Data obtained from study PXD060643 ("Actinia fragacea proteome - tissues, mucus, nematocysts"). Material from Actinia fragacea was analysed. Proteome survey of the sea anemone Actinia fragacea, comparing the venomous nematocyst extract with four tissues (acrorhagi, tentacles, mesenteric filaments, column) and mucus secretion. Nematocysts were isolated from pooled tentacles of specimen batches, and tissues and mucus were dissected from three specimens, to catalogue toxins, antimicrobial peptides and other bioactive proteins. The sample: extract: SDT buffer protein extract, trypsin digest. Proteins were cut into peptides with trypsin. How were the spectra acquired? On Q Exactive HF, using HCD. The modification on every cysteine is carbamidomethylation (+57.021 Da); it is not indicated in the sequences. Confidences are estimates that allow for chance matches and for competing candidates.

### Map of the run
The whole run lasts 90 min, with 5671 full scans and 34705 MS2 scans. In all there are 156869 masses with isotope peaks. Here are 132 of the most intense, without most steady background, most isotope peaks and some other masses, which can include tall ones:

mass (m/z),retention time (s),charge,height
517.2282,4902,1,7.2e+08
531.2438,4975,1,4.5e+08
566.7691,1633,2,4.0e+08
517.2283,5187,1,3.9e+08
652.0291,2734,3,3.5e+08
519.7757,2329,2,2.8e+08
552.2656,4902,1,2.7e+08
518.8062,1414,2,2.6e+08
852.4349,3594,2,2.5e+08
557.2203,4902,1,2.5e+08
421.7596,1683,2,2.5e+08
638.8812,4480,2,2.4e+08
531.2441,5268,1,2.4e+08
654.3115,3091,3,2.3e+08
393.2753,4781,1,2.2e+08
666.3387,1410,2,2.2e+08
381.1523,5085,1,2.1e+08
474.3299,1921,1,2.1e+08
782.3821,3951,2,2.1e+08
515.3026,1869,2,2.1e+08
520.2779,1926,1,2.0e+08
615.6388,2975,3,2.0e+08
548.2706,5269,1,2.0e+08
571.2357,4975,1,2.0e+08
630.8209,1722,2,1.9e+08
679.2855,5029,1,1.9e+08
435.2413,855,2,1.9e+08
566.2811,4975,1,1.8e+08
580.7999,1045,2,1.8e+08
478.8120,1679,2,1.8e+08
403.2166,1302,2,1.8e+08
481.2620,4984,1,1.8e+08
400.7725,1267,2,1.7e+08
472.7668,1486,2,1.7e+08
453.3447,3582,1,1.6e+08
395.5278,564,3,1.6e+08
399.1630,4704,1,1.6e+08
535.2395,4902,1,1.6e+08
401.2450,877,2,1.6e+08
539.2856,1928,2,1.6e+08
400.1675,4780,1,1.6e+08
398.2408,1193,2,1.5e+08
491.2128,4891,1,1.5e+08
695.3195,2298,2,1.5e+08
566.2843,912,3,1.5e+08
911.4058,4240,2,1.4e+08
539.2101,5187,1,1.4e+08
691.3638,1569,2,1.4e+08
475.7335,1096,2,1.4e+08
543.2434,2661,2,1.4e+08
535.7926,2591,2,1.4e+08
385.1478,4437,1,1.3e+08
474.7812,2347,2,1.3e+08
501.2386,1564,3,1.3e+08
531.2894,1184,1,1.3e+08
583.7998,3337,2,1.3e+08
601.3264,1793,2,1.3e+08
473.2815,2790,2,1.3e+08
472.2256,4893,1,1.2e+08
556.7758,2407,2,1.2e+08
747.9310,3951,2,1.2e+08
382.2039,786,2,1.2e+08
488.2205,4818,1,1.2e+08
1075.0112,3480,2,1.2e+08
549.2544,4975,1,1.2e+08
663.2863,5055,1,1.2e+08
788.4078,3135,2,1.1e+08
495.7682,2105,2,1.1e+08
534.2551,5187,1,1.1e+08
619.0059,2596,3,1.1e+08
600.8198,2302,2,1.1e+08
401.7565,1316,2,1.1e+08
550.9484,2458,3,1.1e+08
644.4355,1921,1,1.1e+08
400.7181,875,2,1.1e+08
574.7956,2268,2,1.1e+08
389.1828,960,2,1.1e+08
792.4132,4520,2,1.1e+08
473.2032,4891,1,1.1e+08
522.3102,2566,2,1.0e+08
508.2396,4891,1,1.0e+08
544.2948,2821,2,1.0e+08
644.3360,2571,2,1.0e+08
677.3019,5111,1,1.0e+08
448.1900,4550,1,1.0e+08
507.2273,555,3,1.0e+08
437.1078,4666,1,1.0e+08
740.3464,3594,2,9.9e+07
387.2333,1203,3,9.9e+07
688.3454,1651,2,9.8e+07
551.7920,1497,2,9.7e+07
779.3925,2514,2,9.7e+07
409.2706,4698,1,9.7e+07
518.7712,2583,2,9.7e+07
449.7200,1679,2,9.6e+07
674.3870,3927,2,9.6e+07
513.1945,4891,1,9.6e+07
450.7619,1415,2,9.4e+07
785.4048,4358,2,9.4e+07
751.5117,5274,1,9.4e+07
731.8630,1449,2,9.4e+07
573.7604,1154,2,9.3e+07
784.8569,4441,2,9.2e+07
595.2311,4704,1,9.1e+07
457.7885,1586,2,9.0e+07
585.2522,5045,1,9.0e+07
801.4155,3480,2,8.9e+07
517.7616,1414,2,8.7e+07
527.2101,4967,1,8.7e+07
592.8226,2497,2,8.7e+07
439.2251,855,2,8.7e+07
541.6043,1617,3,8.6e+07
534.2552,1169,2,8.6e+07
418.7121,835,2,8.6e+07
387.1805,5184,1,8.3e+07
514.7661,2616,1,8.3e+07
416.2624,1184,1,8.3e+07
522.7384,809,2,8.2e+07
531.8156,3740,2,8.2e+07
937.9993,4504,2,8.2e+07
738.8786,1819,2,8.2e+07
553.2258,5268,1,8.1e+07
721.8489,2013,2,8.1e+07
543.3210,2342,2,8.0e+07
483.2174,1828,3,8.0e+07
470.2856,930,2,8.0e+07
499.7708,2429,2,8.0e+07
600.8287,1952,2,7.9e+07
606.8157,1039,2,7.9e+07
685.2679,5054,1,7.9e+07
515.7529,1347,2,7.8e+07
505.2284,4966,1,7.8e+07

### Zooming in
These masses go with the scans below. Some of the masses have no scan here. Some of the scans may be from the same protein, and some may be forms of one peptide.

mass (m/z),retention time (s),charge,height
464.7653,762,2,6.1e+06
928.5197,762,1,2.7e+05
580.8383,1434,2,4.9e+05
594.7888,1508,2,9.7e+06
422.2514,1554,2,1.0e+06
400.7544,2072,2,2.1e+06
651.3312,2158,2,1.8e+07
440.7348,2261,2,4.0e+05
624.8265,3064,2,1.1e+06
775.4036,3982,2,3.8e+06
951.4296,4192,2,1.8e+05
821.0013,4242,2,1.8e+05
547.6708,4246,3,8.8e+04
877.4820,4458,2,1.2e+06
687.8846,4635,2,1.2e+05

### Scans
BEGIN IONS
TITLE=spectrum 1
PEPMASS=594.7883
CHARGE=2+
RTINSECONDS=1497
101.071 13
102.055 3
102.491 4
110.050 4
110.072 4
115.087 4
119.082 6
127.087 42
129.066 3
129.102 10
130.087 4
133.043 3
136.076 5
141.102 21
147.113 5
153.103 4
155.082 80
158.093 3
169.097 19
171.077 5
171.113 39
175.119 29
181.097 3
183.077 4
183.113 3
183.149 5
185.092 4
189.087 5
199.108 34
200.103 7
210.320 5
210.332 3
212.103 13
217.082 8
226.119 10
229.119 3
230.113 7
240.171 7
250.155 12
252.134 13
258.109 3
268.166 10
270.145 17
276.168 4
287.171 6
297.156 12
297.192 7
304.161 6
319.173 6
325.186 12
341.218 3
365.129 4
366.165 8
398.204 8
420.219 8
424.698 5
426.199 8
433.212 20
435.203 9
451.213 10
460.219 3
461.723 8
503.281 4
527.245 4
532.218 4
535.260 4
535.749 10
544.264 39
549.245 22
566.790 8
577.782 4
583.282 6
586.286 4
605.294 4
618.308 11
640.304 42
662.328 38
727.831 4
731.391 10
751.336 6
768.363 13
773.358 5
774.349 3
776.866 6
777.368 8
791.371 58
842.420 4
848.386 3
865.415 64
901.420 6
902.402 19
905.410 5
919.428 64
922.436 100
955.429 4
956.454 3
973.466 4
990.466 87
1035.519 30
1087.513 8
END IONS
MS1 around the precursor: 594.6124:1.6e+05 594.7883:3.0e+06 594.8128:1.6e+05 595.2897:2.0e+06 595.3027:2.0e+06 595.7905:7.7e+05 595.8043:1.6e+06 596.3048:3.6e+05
Peptide: TPAQELNMER - firm
Source protein: Metalloendopeptidase (LOC116301183, A0A6P8IH27, Actinia tenebrosa)
Labelled peaks:
175.12	y1
304.16	y2
435.20	y3
549.25	y4
662.33	y5
791.37	y6
919.43	y7
460.22	y7 2+
990.47	y8
1087.51	y9
544.26	y9 2+
199.11	b2
270.15	b3
398.20	b4
527.25	b5
158.09	y1-NH3
532.22	y4-NH3
773.36	y6-H2O
774.35	y6-NH3
901.42	y7-H2O
902.40	y7-NH3
451.21	y7-H2O 2+
535.26	y9-H2O 2+
535.75	y9-NH3 2+
181.10	b2-H2O
252.13	b3-H2O
171.11	a2
141.10	internal-PA-CO
169.10	internal-PA
200.10	internal-AQ
230.11	internal-QE-CO
258.11	internal-QE
297.16	internal-PAQ
426.20	internal-PAQE
101.07	immonium Q
102.06	immonium E

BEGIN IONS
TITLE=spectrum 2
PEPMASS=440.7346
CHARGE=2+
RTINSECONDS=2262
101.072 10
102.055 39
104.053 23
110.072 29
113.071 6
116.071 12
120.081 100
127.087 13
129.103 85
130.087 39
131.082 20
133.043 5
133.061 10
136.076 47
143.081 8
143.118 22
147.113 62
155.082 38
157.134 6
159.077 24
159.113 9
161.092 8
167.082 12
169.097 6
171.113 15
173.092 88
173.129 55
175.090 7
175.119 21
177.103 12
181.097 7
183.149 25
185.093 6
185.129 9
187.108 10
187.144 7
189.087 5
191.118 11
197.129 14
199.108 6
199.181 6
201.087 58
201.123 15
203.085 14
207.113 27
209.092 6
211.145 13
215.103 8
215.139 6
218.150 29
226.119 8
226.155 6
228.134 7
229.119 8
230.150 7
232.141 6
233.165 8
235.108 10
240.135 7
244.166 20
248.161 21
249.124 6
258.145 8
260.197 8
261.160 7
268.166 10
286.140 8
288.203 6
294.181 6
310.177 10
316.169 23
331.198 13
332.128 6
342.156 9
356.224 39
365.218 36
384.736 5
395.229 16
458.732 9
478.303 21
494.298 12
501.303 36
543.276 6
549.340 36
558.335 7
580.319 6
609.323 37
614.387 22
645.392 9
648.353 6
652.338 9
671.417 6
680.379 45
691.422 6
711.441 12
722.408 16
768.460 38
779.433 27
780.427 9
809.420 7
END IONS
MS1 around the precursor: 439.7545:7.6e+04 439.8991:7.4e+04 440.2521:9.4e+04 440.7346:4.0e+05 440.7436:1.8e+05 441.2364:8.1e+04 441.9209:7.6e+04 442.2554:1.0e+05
Peptide: AEMALFAK - firm
Source protein: NAD(P) transhydrogenase, mitochondrial (LOC116305171, A0A6P8IV90, Actinia tenebrosa)
Labelled peaks:
147.11	y1
218.15	y2
365.22	y3
478.30	y4
549.34	y5
680.38	y6
809.42	y7
201.09	b2
332.13	b3
129.10	y1-H2O
130.09	y1-NH3
201.12	y2-NH3
173.09	a2
316.17	internal-MAL
102.06	immonium E
104.05	immonium M
120.08	immonium F

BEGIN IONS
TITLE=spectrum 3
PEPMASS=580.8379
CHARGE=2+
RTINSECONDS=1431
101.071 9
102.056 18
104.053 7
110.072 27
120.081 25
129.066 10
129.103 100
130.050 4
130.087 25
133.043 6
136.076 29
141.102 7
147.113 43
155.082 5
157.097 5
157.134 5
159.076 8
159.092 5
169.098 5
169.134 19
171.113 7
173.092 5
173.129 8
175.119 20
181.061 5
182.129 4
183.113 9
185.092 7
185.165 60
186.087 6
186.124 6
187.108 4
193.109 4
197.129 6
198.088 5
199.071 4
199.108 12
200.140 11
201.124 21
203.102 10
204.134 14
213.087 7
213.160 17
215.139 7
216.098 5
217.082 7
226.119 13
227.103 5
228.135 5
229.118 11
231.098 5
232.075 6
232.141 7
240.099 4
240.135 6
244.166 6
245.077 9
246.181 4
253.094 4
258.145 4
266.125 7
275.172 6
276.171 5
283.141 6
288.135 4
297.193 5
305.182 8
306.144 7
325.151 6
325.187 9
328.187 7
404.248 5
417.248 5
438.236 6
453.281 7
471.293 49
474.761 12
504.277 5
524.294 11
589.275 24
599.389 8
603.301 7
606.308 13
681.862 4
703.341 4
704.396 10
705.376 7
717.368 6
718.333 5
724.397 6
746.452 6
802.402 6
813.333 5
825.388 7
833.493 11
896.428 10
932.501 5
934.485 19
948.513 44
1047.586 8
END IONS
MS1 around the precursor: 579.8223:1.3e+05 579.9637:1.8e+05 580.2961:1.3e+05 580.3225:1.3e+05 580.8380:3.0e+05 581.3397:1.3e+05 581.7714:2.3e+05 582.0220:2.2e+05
Peptide: no peptide assigned

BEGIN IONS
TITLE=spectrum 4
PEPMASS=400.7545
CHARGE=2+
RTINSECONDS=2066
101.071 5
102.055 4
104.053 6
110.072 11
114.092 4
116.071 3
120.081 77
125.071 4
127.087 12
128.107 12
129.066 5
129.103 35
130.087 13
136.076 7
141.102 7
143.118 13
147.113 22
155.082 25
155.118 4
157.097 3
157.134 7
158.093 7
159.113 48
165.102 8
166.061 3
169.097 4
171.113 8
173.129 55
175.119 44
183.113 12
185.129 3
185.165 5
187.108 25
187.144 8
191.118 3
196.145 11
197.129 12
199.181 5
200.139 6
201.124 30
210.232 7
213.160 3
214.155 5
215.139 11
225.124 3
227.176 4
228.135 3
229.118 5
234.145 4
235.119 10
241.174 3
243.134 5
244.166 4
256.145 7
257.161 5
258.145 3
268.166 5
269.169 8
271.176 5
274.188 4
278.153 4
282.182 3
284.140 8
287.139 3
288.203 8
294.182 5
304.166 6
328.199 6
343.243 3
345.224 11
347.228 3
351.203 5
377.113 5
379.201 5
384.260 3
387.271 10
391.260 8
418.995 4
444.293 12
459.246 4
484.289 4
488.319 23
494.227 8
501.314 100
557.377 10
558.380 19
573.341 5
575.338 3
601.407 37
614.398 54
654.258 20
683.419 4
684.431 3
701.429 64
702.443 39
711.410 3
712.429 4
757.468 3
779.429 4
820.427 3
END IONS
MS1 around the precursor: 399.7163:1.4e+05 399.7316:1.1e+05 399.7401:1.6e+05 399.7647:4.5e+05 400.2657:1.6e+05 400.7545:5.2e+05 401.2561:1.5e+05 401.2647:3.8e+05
Peptide: VSIGVGLR - firm
Source protein: Heterogeneous nuclear ribonucleoprotein R-like (LOC116302305, A0A6P8IKW7, Actinia tenebrosa)
Labelled peaks:
175.12	y1
288.20	y2
345.22	y3
444.29	y4
501.31	y5
614.40	y6
701.43	y7
187.11	b2
158.09	y1-NH3
271.18	y2-NH3
328.20	y3-NH3
484.29	y5-NH3
683.42	y7-H2O
169.10	b2-H2O
282.18	b3-H2O
159.11	a2
258.15	internal-SIG

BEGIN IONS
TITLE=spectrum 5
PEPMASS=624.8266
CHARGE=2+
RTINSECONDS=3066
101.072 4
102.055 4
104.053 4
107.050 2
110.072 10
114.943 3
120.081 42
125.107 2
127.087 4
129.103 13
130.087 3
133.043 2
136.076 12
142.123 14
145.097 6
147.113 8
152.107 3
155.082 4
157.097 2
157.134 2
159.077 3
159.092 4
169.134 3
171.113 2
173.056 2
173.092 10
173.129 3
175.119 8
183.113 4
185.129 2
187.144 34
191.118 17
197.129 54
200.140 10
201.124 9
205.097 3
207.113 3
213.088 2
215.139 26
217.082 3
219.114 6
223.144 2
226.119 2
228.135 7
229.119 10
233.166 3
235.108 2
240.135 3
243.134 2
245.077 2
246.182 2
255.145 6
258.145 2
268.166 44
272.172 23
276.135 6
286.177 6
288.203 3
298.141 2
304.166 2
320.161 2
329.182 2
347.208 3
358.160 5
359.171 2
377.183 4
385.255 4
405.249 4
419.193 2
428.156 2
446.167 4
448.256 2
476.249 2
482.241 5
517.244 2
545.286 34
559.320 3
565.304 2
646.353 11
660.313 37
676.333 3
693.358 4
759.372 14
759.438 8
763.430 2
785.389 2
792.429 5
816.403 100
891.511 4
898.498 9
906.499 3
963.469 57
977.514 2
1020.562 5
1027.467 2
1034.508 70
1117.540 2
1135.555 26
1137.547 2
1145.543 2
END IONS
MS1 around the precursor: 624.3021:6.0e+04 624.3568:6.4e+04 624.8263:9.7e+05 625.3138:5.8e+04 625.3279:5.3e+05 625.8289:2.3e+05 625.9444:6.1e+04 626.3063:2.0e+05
Peptide: ITAFGVDCIPR - firm
Source protein: NAD(P) transhydrogenase, mitochondrial (LOC116305171, A0A6P8IV90, Actinia tenebrosa)
Labelled peaks:
175.12	y1
272.17	y2
385.26	y3
545.29	y4
660.31	y5
759.37	y6
816.40	y7
963.47	y8
482.24	y8 2+
1034.51	y9
1135.56	y10
215.14	b2
286.18	b3
255.15	y2-NH3
1117.54	y10-H2O
197.13	b2-H2O
268.17	b3-H2O
187.14	a2
129.10	internal-GV-CO
145.10	internal-TA-CO
155.08	internal-TA-H2O
157.10	internal-GV
173.09	internal-TA
191.12	internal-AF-CO
205.10	internal-FG
219.11	internal-AF
276.14	internal-AFG
304.17	internal-FGV
320.16	internal-TAF
377.18	internal-TAFG
419.19	internal-FGVD
120.08	immonium F
133.04	immonium C(cam)
Apparently also in the isolation window: DGNGFISAAELR [z=2] - b2 173.06, y2 288.20, y5 559.32, y6 646.35, y7 759.44, y8 906.50

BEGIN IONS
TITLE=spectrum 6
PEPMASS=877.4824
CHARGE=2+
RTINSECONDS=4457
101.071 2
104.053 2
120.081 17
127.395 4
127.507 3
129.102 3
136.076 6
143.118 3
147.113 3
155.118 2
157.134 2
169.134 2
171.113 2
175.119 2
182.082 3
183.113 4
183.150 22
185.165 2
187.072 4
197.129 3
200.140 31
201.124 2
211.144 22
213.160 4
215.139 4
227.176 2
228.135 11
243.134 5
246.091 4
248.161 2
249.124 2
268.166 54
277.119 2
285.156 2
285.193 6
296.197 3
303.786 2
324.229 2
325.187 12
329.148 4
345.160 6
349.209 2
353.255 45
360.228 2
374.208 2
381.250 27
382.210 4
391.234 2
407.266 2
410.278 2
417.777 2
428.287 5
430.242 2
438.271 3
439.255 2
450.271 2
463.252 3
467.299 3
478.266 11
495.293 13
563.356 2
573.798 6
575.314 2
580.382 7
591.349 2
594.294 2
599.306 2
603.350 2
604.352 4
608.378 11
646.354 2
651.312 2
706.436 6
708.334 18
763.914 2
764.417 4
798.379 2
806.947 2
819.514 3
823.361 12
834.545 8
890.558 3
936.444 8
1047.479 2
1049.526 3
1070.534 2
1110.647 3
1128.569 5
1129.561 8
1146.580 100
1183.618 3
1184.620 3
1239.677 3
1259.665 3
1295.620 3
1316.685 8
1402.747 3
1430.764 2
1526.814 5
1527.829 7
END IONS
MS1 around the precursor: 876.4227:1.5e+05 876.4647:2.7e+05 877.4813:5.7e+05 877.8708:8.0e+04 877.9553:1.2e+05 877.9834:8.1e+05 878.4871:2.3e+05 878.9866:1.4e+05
Peptide: NLPLGIPLIDGGMNTTK - firm
Source protein: NADH dehydrogenase [ubiquinone] 1 alpha subcomplex subunit 9, mitochondrial (LOC116308660, A0A6P8JF47, Actinia tenebrosa)
Labelled peaks:
147.11	y1
248.16	y2
349.21	y3
463.25	y4
594.29	y5
651.31	y6
708.33	y7
823.36	y8
936.44	y9
1049.53	y10
1146.58	y11
573.80	y11 2+
1259.67	y12
1316.69	y13
1526.81	y15
763.91	y15 2+
228.14	b2
325.19	b3
438.27	b4
495.29	b5
608.38	b6
129.10	y1-H2O
1128.57	y11-H2O
1129.56	y11-NH3
478.27	b5-NH3
591.35	b6-NH3
200.14	a2
410.28	a4
467.30	a5
580.38	a6
143.12	internal-LG-CO
171.11	internal-LG
183.15	internal-LP-CO
211.14	internal-LP
227.18	internal-LI
246.09	internal-MN
268.17	internal-PLG
324.23	internal-LPL
381.25	internal-LPLG
439.26	internal-PLID
104.05	immonium M
764.42	y15 2+ iso1
1527.83	y15 iso1

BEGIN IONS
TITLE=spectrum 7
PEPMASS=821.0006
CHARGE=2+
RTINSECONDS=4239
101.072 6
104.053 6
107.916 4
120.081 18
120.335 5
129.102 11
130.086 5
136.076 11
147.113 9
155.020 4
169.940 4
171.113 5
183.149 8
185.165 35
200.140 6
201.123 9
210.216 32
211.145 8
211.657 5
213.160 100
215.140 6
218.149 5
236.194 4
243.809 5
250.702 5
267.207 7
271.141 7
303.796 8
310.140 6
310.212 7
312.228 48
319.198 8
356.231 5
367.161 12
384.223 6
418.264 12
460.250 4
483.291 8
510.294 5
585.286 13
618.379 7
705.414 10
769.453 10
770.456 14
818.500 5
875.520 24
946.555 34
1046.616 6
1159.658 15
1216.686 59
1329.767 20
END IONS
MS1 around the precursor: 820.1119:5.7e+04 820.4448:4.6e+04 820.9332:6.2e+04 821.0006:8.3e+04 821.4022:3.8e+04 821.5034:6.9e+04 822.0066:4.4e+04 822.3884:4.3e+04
Peptide: VLVIGGGVAGLSSIVTAK - firm
Source protein: NAD(P) transhydrogenase, mitochondrial (LOC116305171, A0A6P8IV90, Actinia tenebrosa)
Labelled peaks:
147.11	y1
218.15	y2
319.20	y3
418.26	y4
618.38	y6
705.41	y7
818.50	y8
875.52	y9
946.56	y10
1159.66	y13
1216.69	y14
1329.77	y15
213.16	b2
312.23	b3
129.10	y1-H2O
130.09	y1-NH3
200.14	y2-H2O
201.12	y2-NH3
185.17	a2
171.11	internal-IG
271.14	internal-GGGV

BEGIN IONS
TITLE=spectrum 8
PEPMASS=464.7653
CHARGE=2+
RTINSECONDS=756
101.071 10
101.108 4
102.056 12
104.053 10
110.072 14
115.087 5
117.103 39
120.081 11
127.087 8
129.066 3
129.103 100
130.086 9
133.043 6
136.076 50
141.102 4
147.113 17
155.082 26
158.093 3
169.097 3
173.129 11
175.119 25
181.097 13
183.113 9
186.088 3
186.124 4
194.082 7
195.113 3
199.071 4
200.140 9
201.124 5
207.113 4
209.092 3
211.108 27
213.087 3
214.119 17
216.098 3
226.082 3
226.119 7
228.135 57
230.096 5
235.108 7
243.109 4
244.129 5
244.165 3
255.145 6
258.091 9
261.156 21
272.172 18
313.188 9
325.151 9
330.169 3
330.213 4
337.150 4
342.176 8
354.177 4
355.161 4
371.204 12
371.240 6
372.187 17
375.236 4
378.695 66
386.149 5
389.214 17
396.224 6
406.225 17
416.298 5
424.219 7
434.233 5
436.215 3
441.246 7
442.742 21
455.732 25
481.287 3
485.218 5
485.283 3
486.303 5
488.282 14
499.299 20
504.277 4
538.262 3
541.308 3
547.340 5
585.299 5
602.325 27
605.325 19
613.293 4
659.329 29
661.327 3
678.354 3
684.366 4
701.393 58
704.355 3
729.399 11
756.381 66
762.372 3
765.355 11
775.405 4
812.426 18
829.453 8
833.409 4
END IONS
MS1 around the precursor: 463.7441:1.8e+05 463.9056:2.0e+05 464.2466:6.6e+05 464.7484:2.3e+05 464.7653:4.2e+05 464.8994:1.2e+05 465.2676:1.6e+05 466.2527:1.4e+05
Peptide: VQVNVQNK - firm
Source protein: Osteoclast-stimulating factor 1 (LOC116295876, A0A6P8I444, Actinia tenebrosa)
Labelled peaks:
147.11	y1
261.16	y2
389.21	y3
488.28	y4
602.33	y5
701.39	y6
829.45	y7
228.14	b2
441.25	b4
129.10	y1-H2O
130.09	y1-NH3
244.13	y2-NH3
371.20	y3-H2O
372.19	y3-NH3
585.30	y5-NH3
684.37	y6-NH3
812.43	y7-NH3
211.11	b2-NH3
424.22	b4-NH3
200.14	a2
313.19	internal-VNV
342.18	internal-QVN
101.07	immonium Q
101.11	immonium K

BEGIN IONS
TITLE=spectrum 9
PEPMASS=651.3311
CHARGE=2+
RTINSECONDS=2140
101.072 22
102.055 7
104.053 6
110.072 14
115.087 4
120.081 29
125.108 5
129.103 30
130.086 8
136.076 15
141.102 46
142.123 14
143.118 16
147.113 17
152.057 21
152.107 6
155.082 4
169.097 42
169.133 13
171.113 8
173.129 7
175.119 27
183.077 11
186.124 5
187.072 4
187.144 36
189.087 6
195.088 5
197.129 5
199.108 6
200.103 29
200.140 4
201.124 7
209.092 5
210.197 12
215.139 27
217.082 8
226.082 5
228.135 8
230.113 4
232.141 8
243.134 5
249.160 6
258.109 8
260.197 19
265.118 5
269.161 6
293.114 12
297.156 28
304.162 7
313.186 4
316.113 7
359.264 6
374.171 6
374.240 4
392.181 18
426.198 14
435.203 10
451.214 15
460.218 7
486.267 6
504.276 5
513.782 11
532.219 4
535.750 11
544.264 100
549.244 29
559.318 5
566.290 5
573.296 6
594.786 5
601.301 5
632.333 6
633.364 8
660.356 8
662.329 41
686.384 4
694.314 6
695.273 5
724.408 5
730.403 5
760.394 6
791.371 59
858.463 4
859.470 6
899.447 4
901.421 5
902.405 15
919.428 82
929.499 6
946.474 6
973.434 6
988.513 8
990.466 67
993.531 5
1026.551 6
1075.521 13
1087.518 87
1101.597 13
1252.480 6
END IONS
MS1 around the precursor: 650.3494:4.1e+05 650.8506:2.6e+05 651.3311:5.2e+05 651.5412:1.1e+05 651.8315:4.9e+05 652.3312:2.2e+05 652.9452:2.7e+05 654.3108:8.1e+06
Compared with scan 1, the neutral mass is about 113.09 Da heavier. Shared peaks include that scan's y4, y5, y6, y7, y7 2+, y8, y9 and y9 2+.
Peptide: LTPAQELNMER - firm
Source protein: Metalloendopeptidase (LOC116301183, A0A6P8IH27, Actinia tenebrosa)
Labelled peaks:
175.12	y1
304.16	y2
435.20	y3
549.24	y4
662.33	y5
791.37	y6
919.43	y7
460.22	y7 2+
990.47	y8
1087.52	y9
544.26	y9 2+
594.79	y10 2+
215.14	b2
532.22	y4-NH3
901.42	y7-H2O
902.41	y7-NH3
451.21	y7-H2O 2+
973.43	y8-NH3
535.75	y9-NH3 2+
197.13	b2-H2O
187.14	a2
141.10	internal-PA-CO
169.10	internal-PA
171.11	internal-TP-CO
199.11	internal-TP
200.10	internal-AQ
200.14	internal-LN-CO
228.14	internal-LN
230.11	internal-QE-CO
243.13	internal-EL
258.11	internal-QE
297.16	internal-PAQ
426.20	internal-PAQE
101.07	immonium Q
102.06	immonium E
104.05	immonium M

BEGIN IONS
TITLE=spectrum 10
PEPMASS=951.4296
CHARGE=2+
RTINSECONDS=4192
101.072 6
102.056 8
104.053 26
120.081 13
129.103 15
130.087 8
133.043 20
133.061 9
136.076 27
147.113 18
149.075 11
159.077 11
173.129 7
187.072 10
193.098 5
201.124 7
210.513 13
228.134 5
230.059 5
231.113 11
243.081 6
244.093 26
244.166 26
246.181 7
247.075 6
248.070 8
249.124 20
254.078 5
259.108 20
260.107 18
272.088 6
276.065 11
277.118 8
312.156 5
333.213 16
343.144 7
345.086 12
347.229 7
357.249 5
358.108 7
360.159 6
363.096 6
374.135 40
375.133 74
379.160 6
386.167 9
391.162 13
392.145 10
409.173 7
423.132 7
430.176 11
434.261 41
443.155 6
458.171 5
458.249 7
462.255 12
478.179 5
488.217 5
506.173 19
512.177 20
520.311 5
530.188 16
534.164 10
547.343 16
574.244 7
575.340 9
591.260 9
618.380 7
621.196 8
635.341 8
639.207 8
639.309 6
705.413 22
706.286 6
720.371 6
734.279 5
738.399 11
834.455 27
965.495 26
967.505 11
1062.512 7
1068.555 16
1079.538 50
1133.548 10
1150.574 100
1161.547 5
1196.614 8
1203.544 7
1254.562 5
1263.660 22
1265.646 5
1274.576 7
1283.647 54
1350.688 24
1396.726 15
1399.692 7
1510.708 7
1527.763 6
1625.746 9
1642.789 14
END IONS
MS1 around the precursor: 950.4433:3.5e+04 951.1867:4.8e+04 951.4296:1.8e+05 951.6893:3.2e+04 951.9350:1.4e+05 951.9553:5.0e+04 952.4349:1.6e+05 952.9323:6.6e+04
Peptide: EFDCSIANMESAITSVK - good
Source protein: Metalloendopeptidase (LOC116301183, A0A6P8IH27, Actinia tenebrosa)
Labelled peaks:
147.11	y1
246.18	y2
333.21	y3
434.26	y4
547.34	y5
618.38	y6
705.41	y7
834.46	y8
965.50	y9
1079.54	y10
1150.57	y11
1263.66	y12
1350.69	y13
1510.71	y14
1625.75	y15
277.12	b2
392.15	b3
639.21	b5
129.10	y1-H2O
130.09	y1-NH3
1062.51	y10-NH3
1133.55	y11-NH3
259.11	b2-H2O
374.14	b3-H2O
534.16	b4-H2O
621.20	b5-H2O
734.28	b6-H2O
102.06	a1
249.12	a2
159.08	internal-SA
173.13	internal-SI-CO
201.12	internal-SI
230.06	internal-CS-H2O
248.07	internal-CS
276.07	internal-DC
345.09	internal-DCS-H2O
363.10	internal-DCS
375.13	internal-NME
423.13	internal-FDC
104.05	immonium M
120.08	immonium F
133.04	immonium C(cam)

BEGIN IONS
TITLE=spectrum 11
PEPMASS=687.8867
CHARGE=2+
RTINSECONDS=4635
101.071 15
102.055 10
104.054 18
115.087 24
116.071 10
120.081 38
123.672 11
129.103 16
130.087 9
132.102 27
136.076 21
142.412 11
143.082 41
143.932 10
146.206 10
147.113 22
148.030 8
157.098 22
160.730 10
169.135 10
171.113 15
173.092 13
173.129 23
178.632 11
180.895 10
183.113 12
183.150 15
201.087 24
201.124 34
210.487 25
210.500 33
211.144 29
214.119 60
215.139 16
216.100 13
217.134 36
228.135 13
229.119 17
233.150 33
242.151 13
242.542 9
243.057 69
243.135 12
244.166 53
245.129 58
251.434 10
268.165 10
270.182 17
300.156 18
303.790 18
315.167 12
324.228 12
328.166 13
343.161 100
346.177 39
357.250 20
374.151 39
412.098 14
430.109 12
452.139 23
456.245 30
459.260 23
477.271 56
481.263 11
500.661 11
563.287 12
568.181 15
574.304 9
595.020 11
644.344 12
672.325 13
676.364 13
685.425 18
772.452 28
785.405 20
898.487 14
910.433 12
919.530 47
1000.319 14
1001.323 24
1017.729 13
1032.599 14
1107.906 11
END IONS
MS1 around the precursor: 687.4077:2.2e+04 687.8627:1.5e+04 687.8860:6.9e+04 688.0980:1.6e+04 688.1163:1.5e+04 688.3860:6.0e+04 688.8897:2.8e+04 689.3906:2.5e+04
Peptide: [+43.0058]-VAEIFSSGALLPK - good
Source protein: Heterogeneous nuclear ribonucleoprotein R-like (LOC116302305, A0A6P8IKW7, Actinia tenebrosa)
Labelled peaks:
147.11	y1
244.17	y2
357.25	y3
685.43	y7
772.45	y8
919.53	y9
143.08	b1
214.12	b2
343.16	b3
456.25	b4
129.10	y1-H2O
130.09	y1-NH3
115.09	a1
315.17	a3
216.10	internal-SGA
242.15	internal-GAL
324.23	internal-LLP
102.06	immonium E
120.08	immonium F

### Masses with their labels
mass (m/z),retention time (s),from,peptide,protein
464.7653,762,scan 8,VQVNVQNK,Osteoclast-stimulating factor 1 (A0A6P8I444)
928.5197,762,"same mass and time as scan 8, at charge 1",VQVNVQNK,Osteoclast-stimulating factor 1 (A0A6P8I444)
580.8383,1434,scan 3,unlabelled,-
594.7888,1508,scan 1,TPAQELNMER,Metalloendopeptidase (A0A6P8IH27)
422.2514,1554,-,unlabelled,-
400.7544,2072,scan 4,VSIGVGLR,Heterogeneous nuclear ribonucleoprotein R-like (A0A6P8IKW7)
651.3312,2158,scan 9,LTPAQELNMER,Metalloendopeptidase (A0A6P8IH27)
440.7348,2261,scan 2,AEMALFAK,"NAD(P) transhydrogenase, mitochondrial (A0A6P8IV90)"
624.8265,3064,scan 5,ITAFGVDCIPR,"NAD(P) transhydrogenase, mitochondrial (A0A6P8IV90)"
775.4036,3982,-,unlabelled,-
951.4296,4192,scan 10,EFDCSIANMESAITSVK,Metalloendopeptidase (A0A6P8IH27)
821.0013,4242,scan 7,VLVIGGGVAGLSSIVTAK,"NAD(P) transhydrogenase, mitochondrial (A0A6P8IV90)"
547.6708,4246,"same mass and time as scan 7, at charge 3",VLVIGGGVAGLSSIVTAK,"NAD(P) transhydrogenase, mitochondrial (A0A6P8IV90)"
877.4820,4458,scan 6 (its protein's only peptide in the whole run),NLPLGIPLIDGGMNTTK,"NADH dehydrogenase [ubiquinone] 1 alpha subcomplex subunit 9, mitochondrial (A0A6P8JF47) (rests on one peptide)"
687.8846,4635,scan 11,[+43.0058]-VAEIFSSGALLPK,Heterogeneous nuclear ribonucleoprotein R-like (A0A6P8IKW7)

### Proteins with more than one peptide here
- Scans 1, 9 and 10: 3 peptides of Metalloendopeptidase (LOC116301183, A0A6P8IH27, Actinia tenebrosa). These scans cover residues 49-59 and 88-104 of its 637 residues.
- Scans 2, 5 and 7: 3 peptides of NAD(P) transhydrogenase, mitochondrial (LOC116305171, A0A6P8IV90, Actinia tenebrosa). These scans cover residues 188-198, 246-263 and 316-323 of its 1091 residues.
- Scans 4 and 11: 2 peptides of Heterogeneous nuclear ribonucleoprotein R-like (LOC116302305, A0A6P8IKW7, Actinia tenebrosa). These scans cover residues 17-24 and 29-41 of its 636 residues.